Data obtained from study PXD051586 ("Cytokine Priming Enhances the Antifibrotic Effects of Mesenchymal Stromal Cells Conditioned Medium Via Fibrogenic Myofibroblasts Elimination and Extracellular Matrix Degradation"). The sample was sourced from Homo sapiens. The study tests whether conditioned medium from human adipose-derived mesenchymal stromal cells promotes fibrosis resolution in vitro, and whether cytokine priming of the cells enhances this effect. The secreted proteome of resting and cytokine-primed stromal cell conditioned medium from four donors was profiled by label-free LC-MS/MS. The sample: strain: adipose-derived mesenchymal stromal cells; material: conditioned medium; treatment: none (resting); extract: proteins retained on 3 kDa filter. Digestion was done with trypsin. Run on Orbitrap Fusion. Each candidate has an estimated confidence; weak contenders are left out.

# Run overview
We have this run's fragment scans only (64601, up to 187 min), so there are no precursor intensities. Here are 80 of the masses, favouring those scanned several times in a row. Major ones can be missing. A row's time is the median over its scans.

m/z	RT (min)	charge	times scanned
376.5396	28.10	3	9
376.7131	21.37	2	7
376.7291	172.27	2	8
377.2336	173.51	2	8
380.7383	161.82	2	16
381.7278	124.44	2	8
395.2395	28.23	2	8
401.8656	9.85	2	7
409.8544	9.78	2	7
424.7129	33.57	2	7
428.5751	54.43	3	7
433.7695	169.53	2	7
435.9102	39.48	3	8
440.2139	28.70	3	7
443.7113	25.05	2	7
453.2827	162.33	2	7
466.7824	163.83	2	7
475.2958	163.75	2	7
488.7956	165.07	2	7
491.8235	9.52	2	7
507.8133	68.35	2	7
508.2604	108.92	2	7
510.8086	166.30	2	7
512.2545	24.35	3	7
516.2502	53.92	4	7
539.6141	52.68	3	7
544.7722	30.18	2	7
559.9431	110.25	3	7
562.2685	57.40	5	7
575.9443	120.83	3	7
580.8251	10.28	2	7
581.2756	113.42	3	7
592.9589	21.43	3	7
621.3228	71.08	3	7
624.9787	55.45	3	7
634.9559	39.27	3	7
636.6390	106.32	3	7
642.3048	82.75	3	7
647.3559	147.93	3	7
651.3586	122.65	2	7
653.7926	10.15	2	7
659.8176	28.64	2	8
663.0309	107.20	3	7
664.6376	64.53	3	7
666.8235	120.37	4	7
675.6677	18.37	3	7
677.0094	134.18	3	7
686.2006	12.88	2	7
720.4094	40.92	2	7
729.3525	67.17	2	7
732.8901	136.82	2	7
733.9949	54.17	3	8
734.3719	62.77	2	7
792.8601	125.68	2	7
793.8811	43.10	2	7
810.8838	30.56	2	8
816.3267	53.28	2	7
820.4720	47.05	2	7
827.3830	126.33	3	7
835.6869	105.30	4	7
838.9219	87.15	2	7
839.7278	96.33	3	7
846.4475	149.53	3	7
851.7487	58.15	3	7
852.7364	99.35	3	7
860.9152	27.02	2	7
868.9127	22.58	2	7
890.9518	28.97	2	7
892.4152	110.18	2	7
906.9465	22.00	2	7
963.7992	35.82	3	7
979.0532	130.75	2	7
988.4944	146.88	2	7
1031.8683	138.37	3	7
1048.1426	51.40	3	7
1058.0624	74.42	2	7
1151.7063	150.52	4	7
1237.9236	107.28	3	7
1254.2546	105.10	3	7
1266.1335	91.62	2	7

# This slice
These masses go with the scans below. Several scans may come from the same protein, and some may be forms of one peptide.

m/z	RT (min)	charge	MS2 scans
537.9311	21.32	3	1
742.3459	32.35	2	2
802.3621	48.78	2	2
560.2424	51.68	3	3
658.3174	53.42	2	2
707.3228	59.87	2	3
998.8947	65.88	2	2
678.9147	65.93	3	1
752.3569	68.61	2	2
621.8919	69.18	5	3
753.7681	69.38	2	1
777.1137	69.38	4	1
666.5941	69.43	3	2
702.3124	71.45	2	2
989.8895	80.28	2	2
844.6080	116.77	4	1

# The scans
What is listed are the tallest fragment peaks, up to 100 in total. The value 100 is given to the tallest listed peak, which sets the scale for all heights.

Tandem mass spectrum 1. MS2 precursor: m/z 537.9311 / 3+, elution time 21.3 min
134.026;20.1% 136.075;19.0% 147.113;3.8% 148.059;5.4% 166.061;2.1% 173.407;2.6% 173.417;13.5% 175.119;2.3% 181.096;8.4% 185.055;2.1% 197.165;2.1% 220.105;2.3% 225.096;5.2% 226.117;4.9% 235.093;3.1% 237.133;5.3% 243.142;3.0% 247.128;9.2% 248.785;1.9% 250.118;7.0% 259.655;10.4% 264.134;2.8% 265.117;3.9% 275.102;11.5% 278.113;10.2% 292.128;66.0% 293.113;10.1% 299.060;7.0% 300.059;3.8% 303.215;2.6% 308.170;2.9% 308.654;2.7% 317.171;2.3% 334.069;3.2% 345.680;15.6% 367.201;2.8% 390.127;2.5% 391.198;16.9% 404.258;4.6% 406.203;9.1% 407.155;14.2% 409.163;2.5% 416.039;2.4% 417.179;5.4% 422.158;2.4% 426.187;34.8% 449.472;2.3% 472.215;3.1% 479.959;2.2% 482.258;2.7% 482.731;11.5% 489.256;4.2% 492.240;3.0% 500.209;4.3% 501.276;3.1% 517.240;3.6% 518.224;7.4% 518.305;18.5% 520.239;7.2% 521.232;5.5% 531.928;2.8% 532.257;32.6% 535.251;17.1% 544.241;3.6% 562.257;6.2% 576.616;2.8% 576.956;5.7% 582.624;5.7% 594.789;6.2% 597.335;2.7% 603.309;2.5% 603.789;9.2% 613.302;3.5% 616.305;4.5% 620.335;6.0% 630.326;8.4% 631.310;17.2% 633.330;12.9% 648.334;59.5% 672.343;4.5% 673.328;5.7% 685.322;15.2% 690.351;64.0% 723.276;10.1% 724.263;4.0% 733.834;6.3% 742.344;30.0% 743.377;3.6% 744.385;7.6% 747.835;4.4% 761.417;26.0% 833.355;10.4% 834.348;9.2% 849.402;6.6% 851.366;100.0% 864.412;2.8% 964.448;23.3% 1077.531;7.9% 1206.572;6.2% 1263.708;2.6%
ID: KNYELLC[Carboxymethyl]GDNTRK
P(correct): 0.99
Peak assignments: 147.113 is y1, 303.215 is y2, 404.258 is y3, 518.305 is y4, 259.655 is y4++, 633.330 is y5, 317.171 is y5++, 690.351 is y6, 345.680 is y6++, 851.366 is y7, 426.187 is y7++, 964.448 is y8, 482.731 is y8++, 1077.531 is y9, 1206.572 is y10, 603.789 is y10++, 685.322 is y11++, 742.344 is y12++, 243.142 is b2, 406.203 is b3, 535.251 is b4, 648.334 is b5, 761.417 is b6, 501.276 is y4-NH3, 616.305 is y5-NH3, 308.654 is y5-NH3++, 672.343 is y6-H2O, 673.328 is y6-NH3, 833.355 is y7-H2O, 834.348 is y7-NH3, 417.179 is y7-H2O++, 594.789 is y10-H2O++, 733.834 is y12-NH3++, 226.117 is b2-NH3, 517.240 is b4-H2O, 518.224 is b4-NH3, 630.326 is b5-H2O, 631.310 is b5-NH3, 744.385 is b6-NH3, 620.335 is a5, 531.928 is precursor-H2O+++, 532.257 is precursor-NH3+++, 250.118 is internal NY-CO, 265.117 is internal YE-CO, 275.102 is internal YE-H2O, 278.113 is internal NY, 293.113 is internal YE, 334.069 is internal C[Carboxymethyl]GD, 407.155 is internal NYE, 520.239 is internal NYEL, 136.075 is imm(Y)

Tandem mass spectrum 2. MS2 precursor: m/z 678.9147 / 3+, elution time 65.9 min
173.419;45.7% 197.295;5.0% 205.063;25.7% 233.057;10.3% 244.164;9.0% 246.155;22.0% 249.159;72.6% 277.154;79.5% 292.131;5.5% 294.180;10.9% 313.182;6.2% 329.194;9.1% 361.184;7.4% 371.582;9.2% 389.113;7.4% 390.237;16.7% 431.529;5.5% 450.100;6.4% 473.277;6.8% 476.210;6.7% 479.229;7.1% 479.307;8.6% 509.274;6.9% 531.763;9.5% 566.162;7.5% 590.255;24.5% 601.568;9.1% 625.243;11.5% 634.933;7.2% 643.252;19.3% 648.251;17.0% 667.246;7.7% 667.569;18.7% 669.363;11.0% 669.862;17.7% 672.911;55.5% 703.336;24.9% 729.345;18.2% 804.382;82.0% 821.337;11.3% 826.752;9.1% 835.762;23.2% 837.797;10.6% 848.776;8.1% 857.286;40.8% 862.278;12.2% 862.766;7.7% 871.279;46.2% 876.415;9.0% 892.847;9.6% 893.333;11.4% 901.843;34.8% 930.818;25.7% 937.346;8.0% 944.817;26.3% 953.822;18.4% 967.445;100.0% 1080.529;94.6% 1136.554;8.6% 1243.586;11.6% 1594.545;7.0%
ID: C[Carboxymethyl]AC[Carboxymethyl]SNHEPYFGYSGAFK plus a calcium ion in place of two protons (+37.947 Da), site not determined
P(correct): 0.90
Peak assignments: 294.180 is y2, 509.274 is y5, 729.345 is y7, 876.415 is y8, 1136.554 is y10, 821.337 is y14++, 901.843 is y15++, 937.346 is y16++, 625.243 is y16+++, 233.057 is b2, 450.100 is b7++, 835.762 is b14++, 871.279 is b15++, 944.817 is b16++, 277.154 is y2-NH3, 643.252 is y11-H2O++, 892.847 is y15-H2O++, 893.333 is y15-NH3++, 826.752 is b14-H2O++, 862.278 is b15-H2O++, 862.766 is b15-NH3++, 205.063 is a2, 672.911 is precursor-H2O+++

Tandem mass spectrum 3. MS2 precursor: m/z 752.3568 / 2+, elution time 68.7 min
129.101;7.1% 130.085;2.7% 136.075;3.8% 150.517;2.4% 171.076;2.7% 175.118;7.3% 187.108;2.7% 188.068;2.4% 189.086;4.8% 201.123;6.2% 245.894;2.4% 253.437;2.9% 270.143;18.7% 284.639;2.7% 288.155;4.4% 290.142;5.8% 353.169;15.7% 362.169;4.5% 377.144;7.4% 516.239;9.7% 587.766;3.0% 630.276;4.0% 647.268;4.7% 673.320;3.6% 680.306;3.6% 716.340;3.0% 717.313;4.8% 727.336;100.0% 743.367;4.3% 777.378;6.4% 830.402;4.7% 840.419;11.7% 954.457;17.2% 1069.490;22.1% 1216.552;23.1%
ID: STVFDNLPNPEDR
P(correct): 0.99
Peak assignments: 175.118 is y1, 290.142 is y2, 516.239 is y4, 630.276 is y5, 727.336 is y6, 840.419 is y7, 954.457 is y8, 1069.490 is y9, 1216.552 is y10, 189.086 is b2, 288.155 is b3, 777.378 is b7, 171.076 is b2-H2O, 270.143 is b3-H2O, 647.268 is b6-NH3, 201.123 is internal TV, 362.169 is internal VFD, 377.144 is internal FDN

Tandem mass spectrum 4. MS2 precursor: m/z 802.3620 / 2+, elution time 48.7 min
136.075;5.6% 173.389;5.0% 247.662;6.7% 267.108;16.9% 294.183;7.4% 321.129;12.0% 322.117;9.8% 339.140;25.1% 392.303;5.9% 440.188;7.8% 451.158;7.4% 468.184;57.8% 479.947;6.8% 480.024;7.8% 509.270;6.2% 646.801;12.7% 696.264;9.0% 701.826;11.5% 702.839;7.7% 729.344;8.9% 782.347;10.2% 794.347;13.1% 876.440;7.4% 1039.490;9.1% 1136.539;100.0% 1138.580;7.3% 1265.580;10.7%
Against scan 2, this peptide measures about 431.01 Da lighter. Shared peaks include scan 2's y2, y5, y7 and y10.
ID: SNHEPYFGYSGAFK
P(correct): 0.99
Peak assignments: 294.183 is y2, 509.270 is y5, 729.344 is y7, 1039.490 is y9, 1136.539 is y10, 1265.580 is y11, 701.826 is y12++, 339.140 is b3, 468.184 is b4, 321.129 is b3-H2O, 322.117 is b3-NH3, 451.158 is b4-NH3, 440.188 is a4, 267.108 is internal HE, 136.075 is imm(Y)

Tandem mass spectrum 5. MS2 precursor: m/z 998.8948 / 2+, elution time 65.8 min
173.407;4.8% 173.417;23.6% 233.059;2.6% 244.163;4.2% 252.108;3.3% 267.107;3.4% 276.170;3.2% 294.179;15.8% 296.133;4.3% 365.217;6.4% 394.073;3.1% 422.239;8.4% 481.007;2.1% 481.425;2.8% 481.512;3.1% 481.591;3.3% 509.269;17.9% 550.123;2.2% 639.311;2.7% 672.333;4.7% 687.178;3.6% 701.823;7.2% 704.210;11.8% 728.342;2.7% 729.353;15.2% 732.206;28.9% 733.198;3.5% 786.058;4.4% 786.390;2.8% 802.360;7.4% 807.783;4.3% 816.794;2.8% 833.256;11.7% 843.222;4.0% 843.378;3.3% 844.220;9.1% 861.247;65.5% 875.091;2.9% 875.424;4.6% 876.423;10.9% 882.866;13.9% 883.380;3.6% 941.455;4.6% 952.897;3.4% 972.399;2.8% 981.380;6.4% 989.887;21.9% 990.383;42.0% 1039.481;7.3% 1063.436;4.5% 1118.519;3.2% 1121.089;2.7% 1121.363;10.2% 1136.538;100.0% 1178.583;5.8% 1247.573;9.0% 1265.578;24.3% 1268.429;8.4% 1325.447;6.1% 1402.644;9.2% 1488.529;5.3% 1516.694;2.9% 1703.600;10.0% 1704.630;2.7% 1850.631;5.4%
Relative to scan 2, the neutral mass is about 37.95 Da lighter. Shared peaks include that scan's b2, y2, y5, y7, y8 and y10. Shifted by that mass, divided by the ion's charge: that scan's b14++ to 816.794, y14++ to 802.360, y15++ to 882.866.
ID: C[Carboxymethyl]AC[Carboxymethyl]SNHEPYFGYSGAFK
P(correct): 0.99
Peak assignments: 294.179 is y2, 365.217 is y3, 422.239 is y4, 509.269 is y5, 672.333 is y6, 729.353 is y7, 876.423 is y8, 1039.481 is y9, 1136.538 is y10, 1265.578 is y11, 1402.644 is y12, 701.823 is y12++, 1516.694 is y13, 802.360 is y14++, 882.866 is y15++, 233.059 is b2, 394.073 is b3, 732.206 is b6, 861.247 is b7, 1121.363 is b9, 1268.429 is b10, 1325.447 is b11, 816.794 is b14++, 1703.600 is b15, 276.170 is y2-H2O, 1118.519 is y10-H2O, 1247.573 is y11-H2O, 844.220 is b7-NH3, 807.783 is b14-H2O++, 704.210 is a6, 833.256 is a7, 989.887 is precursor-H2O++, 990.383 is precursor-NH3++, 252.108 is internal NH, 267.107 is internal HE

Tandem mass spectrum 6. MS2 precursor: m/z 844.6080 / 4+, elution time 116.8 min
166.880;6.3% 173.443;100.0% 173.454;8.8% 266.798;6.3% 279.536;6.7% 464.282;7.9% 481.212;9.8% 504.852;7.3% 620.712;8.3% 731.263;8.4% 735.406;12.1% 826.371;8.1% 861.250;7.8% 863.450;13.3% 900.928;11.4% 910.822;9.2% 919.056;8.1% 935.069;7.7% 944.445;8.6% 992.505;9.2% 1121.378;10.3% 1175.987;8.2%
ID: C[Carboxymethyl]AC[Carboxymethyl]SNHEPYFGYSGAFKC[Carboxymethyl]LMEGAGDVAFVK
P(correct): 0.90
Peak assignments: 464.282 is y4, 735.406 is y7, 863.450 is y9, 992.505 is y10, 900.928 is y17++, 944.445 is y18++, 861.250 is b7, 1121.378 is b9

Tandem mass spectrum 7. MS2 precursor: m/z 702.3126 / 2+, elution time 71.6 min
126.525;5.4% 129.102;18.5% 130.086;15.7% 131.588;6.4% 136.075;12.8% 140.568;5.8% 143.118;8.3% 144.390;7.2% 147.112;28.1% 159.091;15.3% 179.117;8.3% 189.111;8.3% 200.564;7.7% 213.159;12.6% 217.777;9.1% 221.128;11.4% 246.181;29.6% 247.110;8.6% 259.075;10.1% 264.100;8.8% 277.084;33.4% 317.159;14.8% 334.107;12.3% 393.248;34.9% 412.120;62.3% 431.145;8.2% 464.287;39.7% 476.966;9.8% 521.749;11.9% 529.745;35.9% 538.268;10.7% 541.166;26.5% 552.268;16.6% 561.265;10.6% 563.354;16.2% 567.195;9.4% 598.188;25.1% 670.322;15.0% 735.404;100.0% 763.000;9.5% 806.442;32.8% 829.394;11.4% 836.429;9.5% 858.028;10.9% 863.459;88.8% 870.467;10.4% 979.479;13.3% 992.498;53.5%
Compared with scan 6, the neutral mass is about 1971.79 Da lighter. Shared peaks include that scan's y4, y7, y9 and y10.
ID: C[Trioxidation]LM[Oxidation]EGAGDVAFVK
P(correct): 0.85
Peak assignments: 147.112 is y1, 246.181 is y2, 393.248 is y3, 464.287 is y4, 563.354 is y5, 735.404 is y7, 806.442 is y8, 863.459 is y9, 992.498 is y10, 412.120 is b3, 541.166 is b4, 598.188 is b5, 129.102 is y1-H2O, 130.086 is y1-NH3, 561.265 is y11-H2O++, 259.075 is internal M[Oxidation]E-H2O, 277.084 is internal M[Oxidation]E, 334.107 is internal M[Oxidation]EG

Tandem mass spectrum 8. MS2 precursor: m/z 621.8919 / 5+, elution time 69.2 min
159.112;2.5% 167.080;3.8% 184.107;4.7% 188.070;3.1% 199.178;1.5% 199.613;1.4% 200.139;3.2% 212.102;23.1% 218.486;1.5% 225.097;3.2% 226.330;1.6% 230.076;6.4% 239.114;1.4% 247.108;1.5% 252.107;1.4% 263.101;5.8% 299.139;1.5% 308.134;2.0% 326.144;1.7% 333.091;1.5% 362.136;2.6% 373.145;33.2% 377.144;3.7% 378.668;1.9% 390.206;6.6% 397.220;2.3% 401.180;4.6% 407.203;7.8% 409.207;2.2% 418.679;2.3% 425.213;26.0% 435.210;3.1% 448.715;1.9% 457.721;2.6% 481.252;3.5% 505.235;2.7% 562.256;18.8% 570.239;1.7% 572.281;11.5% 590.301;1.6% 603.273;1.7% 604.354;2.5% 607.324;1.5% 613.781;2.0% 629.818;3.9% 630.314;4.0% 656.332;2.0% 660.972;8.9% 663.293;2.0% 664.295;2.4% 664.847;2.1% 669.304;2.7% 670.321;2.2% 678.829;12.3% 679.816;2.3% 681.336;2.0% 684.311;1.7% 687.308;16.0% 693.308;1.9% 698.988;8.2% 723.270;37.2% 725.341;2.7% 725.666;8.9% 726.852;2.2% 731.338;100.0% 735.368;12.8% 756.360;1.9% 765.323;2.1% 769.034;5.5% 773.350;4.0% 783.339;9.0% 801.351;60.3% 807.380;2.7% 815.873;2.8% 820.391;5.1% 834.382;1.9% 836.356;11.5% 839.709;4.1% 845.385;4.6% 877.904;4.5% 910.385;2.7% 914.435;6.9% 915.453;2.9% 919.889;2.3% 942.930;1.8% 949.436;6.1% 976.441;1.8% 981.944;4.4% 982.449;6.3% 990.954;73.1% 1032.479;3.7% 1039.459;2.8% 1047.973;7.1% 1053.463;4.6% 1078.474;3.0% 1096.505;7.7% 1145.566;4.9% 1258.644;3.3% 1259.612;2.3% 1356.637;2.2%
ID: HSTVFDNLPNPEDRKNYELLC[Carboxymethyl]GDNTR
P(correct): 0.99
Peak assignments: 390.206 is y3, 505.235 is y4, 562.256 is y5, 723.270 is y6, 362.136 is y6++, 836.356 is y7, 418.679 is y7++, 949.436 is y8, 1078.474 is y9, 820.391 is y13++, 877.904 is y14++, 990.954 is y16++, 660.972 is y16+++, 1047.973 is y17++, 698.988 is y17+++, 1096.505 is y18++, 731.338 is y18+++, 769.034 is y19+++, 845.385 is y21+++, 225.097 is b2, 326.144 is b3, 425.213 is b4, 572.281 is b5, 687.308 is b6, 801.351 is b7, 401.180 is b7++, 914.435 is b8, 457.721 is b8++, 981.944 is y16-H2O++, 982.449 is y16-NH3++, 1039.459 is y17-NH3++, 308.134 is b3-H2O, 407.203 is b4-H2O, 669.304 is b6-H2O, 783.339 is b7-H2O, 448.715 is b8-H2O++, 603.273 is b11-NH3++, 397.220 is a4, 773.350 is a7, 184.107 is internal PN-CO, 212.102 is internal PN, 230.076 is internal DN, 263.101 is internal FD, 377.144 is internal FDN

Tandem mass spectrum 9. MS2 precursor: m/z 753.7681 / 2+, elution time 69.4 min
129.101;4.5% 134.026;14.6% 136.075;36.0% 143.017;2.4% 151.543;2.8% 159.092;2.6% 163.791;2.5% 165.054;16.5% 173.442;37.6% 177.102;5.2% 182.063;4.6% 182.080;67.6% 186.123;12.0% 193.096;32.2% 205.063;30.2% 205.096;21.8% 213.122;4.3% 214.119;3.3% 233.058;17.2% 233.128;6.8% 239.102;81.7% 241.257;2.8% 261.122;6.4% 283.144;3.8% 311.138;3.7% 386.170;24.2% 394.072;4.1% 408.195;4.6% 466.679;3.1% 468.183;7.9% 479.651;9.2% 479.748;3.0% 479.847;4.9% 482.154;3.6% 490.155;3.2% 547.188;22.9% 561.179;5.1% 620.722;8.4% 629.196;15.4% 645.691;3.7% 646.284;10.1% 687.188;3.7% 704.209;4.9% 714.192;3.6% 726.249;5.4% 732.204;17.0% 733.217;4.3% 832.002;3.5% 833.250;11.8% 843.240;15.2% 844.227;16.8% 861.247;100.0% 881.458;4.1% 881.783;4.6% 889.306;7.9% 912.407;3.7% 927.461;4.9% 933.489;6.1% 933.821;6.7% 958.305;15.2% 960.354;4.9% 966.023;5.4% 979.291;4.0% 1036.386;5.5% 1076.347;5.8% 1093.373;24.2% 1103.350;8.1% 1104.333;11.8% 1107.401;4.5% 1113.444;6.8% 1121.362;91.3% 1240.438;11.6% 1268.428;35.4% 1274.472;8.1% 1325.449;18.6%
Compared with scan 5, this peptide measures about 490.25 Da lighter. Recurring here: that scan's b2, b3, b6, b7, b9, b10 and b11. Moved by the same mass: that scan's y6 to 182.080 (y1 here), y7 to 239.102 (y2 here), y8 to 386.170 (y3 here), y10 to 646.284 (y5 here).
ID: C[Carboxymethyl]AC[Carboxymethyl]SNHEPYFGY
P(correct): 0.99
Peak assignments: 182.080 is y1, 239.102 is y2, 386.170 is y3, 646.284 is y5, 1274.472 is y10, 233.058 is b2, 394.072 is b3, 732.204 is b6, 861.247 is b7, 958.305 is b8, 479.651 is b8++, 1121.362 is b9, 561.179 is b9++, 1268.428 is b10, 1325.449 is b11, 714.192 is b6-H2O, 843.240 is b7-H2O, 844.227 is b7-NH3, 1103.350 is b9-H2O, 1104.333 is b9-NH3, 134.026 is a1, 205.063 is a2, 704.209 is a6, 833.250 is a7, 1093.373 is a9, 1240.438 is a10, 177.102 is internal FG-CO, 205.096 is internal FG, 233.128 is internal PY-CO, 261.122 is internal PY, 283.144 is internal YF-CO, 311.138 is internal YF, 468.183 is internal SNHE, 136.075 is imm(Y)

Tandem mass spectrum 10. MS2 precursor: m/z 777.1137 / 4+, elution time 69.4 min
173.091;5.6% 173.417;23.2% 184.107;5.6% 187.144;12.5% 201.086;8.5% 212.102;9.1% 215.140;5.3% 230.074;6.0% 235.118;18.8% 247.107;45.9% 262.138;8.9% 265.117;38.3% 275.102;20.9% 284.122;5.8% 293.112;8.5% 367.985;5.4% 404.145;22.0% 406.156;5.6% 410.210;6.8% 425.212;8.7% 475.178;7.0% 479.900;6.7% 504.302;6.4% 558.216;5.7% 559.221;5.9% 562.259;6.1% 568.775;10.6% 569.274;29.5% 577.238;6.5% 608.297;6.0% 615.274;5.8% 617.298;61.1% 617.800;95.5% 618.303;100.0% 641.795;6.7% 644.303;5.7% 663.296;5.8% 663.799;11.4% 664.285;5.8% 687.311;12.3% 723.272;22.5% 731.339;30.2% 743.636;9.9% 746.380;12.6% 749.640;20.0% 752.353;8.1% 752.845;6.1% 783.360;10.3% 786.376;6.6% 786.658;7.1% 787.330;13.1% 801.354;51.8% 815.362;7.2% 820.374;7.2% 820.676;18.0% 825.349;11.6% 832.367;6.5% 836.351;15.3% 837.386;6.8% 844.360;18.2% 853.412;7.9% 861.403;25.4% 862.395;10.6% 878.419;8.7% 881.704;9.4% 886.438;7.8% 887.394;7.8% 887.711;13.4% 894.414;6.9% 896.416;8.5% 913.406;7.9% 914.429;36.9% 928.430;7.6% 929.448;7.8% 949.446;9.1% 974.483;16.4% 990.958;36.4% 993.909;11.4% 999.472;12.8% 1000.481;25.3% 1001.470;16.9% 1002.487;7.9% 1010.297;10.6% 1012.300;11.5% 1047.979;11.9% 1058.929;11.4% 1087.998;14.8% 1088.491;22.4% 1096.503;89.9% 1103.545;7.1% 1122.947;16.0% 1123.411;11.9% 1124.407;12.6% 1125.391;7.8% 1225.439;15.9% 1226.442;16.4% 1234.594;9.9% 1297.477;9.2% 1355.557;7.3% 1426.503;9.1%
Same neutral mass as scan 8, in a different charge state and at about the same time. The peaks in common include scan 8's y5, y6, y7, y8, y16++, y17++, y18++ and y18+++.
ID: HSTVFDNLPNPEDRKNYELLC[Carboxymethyl]GDNTR
P(correct): 0.90
Peak assignments: 562.259 is y5, 723.272 is y6, 836.351 is y7, 949.446 is y8, 990.958 is y16++, 1047.979 is y17++, 1096.503 is y18++, 731.339 is y18+++, 894.414 is y22+++, 425.212 is b4, 687.311 is b6, 801.354 is b7, 914.429 is b8, 1087.998 is y18-NH3++, 896.416 is b8-H2O, 886.438 is a8, 1088.491 is y18-NH3++ 13C

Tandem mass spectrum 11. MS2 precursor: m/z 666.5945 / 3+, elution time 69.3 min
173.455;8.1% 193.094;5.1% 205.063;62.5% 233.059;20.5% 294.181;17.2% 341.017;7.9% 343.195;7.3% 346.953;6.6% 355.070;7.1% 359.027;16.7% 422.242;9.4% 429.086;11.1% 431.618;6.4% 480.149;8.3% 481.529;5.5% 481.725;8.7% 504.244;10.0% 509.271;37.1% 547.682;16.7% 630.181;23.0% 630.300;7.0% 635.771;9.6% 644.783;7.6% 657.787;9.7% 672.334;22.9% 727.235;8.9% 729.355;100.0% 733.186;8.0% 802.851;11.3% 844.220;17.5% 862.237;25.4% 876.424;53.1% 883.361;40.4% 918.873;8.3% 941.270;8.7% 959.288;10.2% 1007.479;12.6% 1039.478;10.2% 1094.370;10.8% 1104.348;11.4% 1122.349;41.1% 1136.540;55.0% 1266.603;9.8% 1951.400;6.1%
Relative to scan 5, the neutral mass is about 0.99 Da heavier. Recurring here: scan 5's y2, y4, y5, y6, y7, y8, y9 and y10. Moved by the same mass, divided by the ion's charge: scan 5's b6 to 733.186, b7 to 862.237, b9 to 1122.349, y14++ to 802.851, y15++ to 883.361.
ID: C[Carboxymethyl]AC[Carboxymethyl]SN[Deamidated]HEPYFGYSGAFK
P(correct): 0.95
Peak assignments: 294.181 is y2, 422.242 is y4, 509.271 is y5, 672.334 is y6, 729.355 is y7, 876.424 is y8, 1039.478 is y9, 1136.540 is y10, 802.851 is y14++, 883.361 is y15++, 918.873 is y16++, 233.059 is b2, 733.186 is b6, 862.237 is b7, 431.618 is b7++, 959.288 is b8, 480.149 is b8++, 1122.349 is b9, 844.220 is b7-H2O, 941.270 is b8-H2O, 1104.348 is b9-H2O, 205.063 is a2

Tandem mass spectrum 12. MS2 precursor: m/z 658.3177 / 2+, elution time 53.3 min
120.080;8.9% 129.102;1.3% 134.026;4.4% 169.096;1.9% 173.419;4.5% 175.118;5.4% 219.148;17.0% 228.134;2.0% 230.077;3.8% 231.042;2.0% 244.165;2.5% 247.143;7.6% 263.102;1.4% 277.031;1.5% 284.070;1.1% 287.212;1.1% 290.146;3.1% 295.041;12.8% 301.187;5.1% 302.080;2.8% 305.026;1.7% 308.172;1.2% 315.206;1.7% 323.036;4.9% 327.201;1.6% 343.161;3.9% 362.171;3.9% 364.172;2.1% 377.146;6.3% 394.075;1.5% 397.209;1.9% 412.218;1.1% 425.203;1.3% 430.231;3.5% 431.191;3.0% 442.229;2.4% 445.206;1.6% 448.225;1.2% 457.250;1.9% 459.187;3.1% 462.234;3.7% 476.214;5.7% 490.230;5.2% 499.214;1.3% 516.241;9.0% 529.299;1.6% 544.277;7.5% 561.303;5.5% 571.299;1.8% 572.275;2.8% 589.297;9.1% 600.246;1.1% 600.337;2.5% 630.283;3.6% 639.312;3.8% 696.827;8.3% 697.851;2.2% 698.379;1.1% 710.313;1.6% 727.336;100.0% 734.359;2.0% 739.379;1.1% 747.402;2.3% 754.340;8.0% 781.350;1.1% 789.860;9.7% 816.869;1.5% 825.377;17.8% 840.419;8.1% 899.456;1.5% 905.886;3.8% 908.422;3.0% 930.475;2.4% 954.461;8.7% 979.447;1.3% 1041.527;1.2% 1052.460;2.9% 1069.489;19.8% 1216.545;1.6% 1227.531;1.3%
Relative to scan 3, the neutral mass is about 188.08 Da lighter. The peaks in common include that scan's y1, y2, y4, y5, y6, y7, y8 and y9. Shifted by that mass: that scan's b7 to 589.297 (b5 here).
ID: VFDNLPNPEDR
P(correct): 0.99
Peak assignments: 175.118 is y1, 290.146 is y2, 516.241 is y4, 630.283 is y5, 727.336 is y6, 364.172 is y6++, 840.419 is y7, 954.461 is y8, 1069.489 is y9, 247.143 is b2, 362.171 is b3, 476.214 is b4, 589.297 is b5, 499.214 is y4-NH3, 710.313 is y6-NH3, 1052.460 is y9-NH3, 459.187 is b4-NH3, 572.275 is b5-NH3, 219.148 is a2, 561.303 is a5, 228.134 is internal NL, 230.077 is internal DN, 263.102 is internal FD, 343.161 is internal DNL, 377.146 is internal FDN, 490.230 is internal FDNL, 120.080 is imm(F)

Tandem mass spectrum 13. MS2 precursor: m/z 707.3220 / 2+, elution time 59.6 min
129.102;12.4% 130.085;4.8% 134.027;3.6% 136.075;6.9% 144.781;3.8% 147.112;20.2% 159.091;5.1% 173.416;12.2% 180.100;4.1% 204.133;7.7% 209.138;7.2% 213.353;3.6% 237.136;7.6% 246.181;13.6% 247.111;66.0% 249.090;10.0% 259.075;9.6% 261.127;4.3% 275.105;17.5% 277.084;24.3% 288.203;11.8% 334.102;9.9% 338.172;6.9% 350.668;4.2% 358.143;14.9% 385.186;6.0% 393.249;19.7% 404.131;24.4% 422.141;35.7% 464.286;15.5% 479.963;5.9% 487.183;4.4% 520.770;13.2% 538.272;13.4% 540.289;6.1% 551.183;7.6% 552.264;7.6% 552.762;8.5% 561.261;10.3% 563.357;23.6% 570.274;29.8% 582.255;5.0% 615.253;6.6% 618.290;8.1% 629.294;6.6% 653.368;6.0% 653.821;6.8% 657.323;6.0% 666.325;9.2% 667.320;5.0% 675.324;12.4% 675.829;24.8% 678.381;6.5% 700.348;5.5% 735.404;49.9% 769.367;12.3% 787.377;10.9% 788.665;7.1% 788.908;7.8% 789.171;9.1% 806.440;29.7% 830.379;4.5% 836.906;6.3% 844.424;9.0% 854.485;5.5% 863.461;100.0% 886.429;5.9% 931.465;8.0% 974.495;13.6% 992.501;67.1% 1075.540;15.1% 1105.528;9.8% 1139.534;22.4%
Relative to scan 7, the neutral mass is about 10.02 Da heavier. The peaks in common include that scan's y2, y3, y4, y5, y7, y8, y9 and y10. Shifted by that mass: that scan's b3 to 422.141, b4 to 551.183.
ID: C[Carboxymethyl]LM[Oxidation]EGAGDVAFVK
P(correct): 0.99
Peak assignments: 147.112 is y1, 246.181 is y2, 393.249 is y3, 464.286 is y4, 563.357 is y5, 678.381 is y6, 735.404 is y7, 806.440 is y8, 863.461 is y9, 992.501 is y10, 1139.534 is y11, 570.274 is y11++, 275.105 is b2, 422.141 is b3, 551.183 is b4, 129.102 is y1-H2O, 130.085 is y1-NH3, 974.495 is y10-H2O, 1075.540 is y11-CH4SO, 538.272 is y11-CH4SO++, 358.143 is b3-CH4SO, 404.131 is b3-H2O, 487.183 is b4-CH4SO, 134.027 is a1, 247.111 is a2, 675.324 is precursor-CH4SO++, 249.090 is internal M[Oxidation]E-CO, 259.075 is internal M[Oxidation]E-H2O, 261.127 is internal LM[Oxidation], 277.084 is internal M[Oxidation]E

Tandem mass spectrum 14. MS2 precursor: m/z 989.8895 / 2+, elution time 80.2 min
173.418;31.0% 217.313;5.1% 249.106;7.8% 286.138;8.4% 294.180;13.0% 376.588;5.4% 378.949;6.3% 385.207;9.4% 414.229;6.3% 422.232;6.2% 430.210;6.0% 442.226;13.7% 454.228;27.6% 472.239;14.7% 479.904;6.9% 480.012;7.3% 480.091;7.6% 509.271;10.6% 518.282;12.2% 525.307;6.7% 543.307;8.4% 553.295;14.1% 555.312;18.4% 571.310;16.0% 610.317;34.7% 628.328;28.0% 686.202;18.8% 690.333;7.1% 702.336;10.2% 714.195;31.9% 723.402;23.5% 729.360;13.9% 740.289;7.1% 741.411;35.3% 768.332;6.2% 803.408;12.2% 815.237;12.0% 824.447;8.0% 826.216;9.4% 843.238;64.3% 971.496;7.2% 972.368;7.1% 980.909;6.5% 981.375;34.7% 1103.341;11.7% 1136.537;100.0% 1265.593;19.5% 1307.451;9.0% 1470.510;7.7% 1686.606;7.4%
Relative to scan 5, this peptide measures about 18.01 Da lighter. Recurring here: scan 5's y2, y4, y5, y7, y10 and y11. Shifted by that mass: scan 5's b6 to 714.195, b7 to 843.238, b9 to 1103.341, b11 to 1307.451.
ID: C[Carboxymethyl]AC[Carboxymethyl]S[Dehydrated]NHEPYFGYSGAFK
P(correct): 0.85
Peak assignments: 294.180 is y2, 422.232 is y4, 509.271 is y5, 729.360 is y7, 1136.537 is y10, 1265.593 is y11, 714.195 is b6, 843.238 is b7, 1103.341 is b9, 1307.451 is b11, 1470.510 is b12, 430.210 is y8-NH3++, 826.216 is b7-NH3, 686.202 is a6, 981.375 is precursor-NH3++

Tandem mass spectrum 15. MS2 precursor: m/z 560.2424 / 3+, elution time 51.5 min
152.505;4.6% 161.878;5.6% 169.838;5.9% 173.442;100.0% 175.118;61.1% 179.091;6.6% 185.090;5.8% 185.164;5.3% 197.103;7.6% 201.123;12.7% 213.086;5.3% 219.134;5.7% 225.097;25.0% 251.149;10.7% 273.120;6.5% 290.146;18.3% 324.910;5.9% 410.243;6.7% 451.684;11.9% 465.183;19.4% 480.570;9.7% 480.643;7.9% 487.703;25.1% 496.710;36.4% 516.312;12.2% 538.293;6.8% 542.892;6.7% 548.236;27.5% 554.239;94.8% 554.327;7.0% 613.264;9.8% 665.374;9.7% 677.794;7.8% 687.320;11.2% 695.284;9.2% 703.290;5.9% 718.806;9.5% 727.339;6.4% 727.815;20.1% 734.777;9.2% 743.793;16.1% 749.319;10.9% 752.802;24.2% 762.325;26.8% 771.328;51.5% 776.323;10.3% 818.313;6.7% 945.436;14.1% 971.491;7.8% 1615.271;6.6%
ID: no reliable match

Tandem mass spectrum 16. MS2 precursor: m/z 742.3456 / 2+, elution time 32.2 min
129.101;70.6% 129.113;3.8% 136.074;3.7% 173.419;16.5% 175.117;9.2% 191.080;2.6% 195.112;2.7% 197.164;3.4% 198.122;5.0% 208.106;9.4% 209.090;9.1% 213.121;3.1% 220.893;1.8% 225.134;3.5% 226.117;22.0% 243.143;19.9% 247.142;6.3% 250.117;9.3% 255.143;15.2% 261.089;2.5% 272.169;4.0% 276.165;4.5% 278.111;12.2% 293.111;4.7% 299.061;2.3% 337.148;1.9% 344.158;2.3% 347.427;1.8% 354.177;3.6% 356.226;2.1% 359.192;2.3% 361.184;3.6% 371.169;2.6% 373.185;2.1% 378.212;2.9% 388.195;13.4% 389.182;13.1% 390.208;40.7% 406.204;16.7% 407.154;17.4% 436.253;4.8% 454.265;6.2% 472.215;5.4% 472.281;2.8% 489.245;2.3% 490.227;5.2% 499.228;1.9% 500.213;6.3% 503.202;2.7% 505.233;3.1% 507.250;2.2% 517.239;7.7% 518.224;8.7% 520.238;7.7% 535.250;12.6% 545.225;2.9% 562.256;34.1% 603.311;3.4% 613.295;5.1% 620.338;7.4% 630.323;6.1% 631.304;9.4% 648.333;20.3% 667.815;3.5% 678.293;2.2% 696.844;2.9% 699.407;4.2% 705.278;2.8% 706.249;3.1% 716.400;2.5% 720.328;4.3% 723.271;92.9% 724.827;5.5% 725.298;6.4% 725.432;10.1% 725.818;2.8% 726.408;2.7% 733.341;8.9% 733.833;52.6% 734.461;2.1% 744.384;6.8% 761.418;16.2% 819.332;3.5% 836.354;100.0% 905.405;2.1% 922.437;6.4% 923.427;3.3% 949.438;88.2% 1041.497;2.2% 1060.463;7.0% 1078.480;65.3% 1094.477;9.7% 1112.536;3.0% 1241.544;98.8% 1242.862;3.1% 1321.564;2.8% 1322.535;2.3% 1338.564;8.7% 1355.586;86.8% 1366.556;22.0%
Relative to scan 1, this peptide measures about 128.09 Da lighter. Shared peaks include that scan's b2, b3, b4, b5 and b6. Shifted by that mass: that scan's y2 to 175.117 (y1 here), y3 to 276.165 (y2 here), y4 to 390.208 (y3 here), y5 to 505.233 (y4 here), y6 to 562.256 (y5 here).
ID: KNYELLC[Carboxymethyl]GDNTR
P(correct): 0.99
Peak assignments: 175.117 is y1, 276.165 is y2, 390.208 is y3, 505.233 is y4, 562.256 is y5, 723.271 is y6, 836.354 is y7, 949.438 is y8, 1078.480 is y9, 1241.544 is y10, 1355.586 is y11, 678.293 is y11++, 243.143 is b2, 406.204 is b3, 535.250 is b4, 648.333 is b5, 761.418 is b6, 922.437 is b7, 490.227 is b8++, 1094.477 is b9, 373.185 is y3-NH3, 545.225 is y5-NH3, 706.249 is y6-NH3, 819.332 is y7-NH3, 1060.463 is y9-H2O, 1338.564 is y11-NH3, 225.134 is b2-H2O, 226.117 is b2-NH3, 388.195 is b3-H2O, 389.182 is b3-NH3, 517.239 is b4-H2O, 518.224 is b4-NH3, 630.323 is b5-H2O, 631.304 is b5-NH3, 744.384 is b6-NH3, 905.405 is b7-NH3, 378.212 is a3, 620.338 is a5, 733.341 is precursor-H2O++, 733.833 is precursor-NH3++, 250.117 is internal NY-CO, 278.111 is internal NY, 293.111 is internal YE, 407.154 is internal NYE, 520.238 is internal NYEL, 129.113 is imm(R), 136.074 is imm(Y)

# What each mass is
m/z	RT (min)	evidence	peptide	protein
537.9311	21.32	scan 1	KNYELLC[Carboxymethyl]GDNTRK	TF of Bos taurus, a contaminant
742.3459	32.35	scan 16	KNYELLC[Carboxymethyl]GDNTR	TF of Bos taurus, a contaminant
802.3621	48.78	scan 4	SNHEPYFGYSGAFK	TF of Bos taurus, a contaminant
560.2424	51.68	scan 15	not assigned	-
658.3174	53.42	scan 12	VFDNLPNPEDR	TF of Bos taurus, a contaminant
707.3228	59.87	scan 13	C[Carboxymethyl]LM[Oxidation]EGAGDVAFVK	TF of Bos taurus, a contaminant
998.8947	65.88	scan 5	C[Carboxymethyl]AC[Carboxymethyl]SNHEPYFGYSGAFK	TF of Bos taurus, a contaminant
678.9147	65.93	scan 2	C[Carboxymethyl]AC[Carboxymethyl]SNHEPYFGYSGAFK with a calcium ion in place of two protons (+37.947 Da) (unlocalised)	TF of Bos taurus, a contaminant
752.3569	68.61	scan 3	STVFDNLPNPEDR	TF of Bos taurus, a contaminant
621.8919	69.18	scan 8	HSTVFDNLPNPEDRKNYELLC[Carboxymethyl]GDNTR	TF of Bos taurus, a contaminant
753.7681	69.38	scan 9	C[Carboxymethyl]AC[Carboxymethyl]SNHEPYFGY	TF of Bos taurus, a contaminant
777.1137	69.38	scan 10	HSTVFDNLPNPEDRKNYELLC[Carboxymethyl]GDNTR	TF of Bos taurus, a contaminant
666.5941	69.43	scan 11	C[Carboxymethyl]AC[Carboxymethyl]SN[Deamidated]HEPYFGYSGAFK	TF of Bos taurus, a contaminant
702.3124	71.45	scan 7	C[Trioxidation]LM[Oxidation]EGAGDVAFVK	TF of Bos taurus, a contaminant
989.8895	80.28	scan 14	C[Carboxymethyl]AC[Carboxymethyl]S[Dehydrated]NHEPYFGYSGAFK	TF of Bos taurus, a contaminant
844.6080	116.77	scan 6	C[Carboxymethyl]AC[Carboxymethyl]SNHEPYFGYSGAFKC[Carboxymethyl]LMEGAGDVAFVK	TF of Bos taurus, a contaminant

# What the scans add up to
- Scans 1, 2, 3, 4, 5, 6, 7, 8, 9, 10, 11, 12, 13, 14 and 16: 10 peptides of Serotransferrin (TF, Q29443, Bos taurus), a common contaminant. These scans cover residues 200-256 of its 704 residues.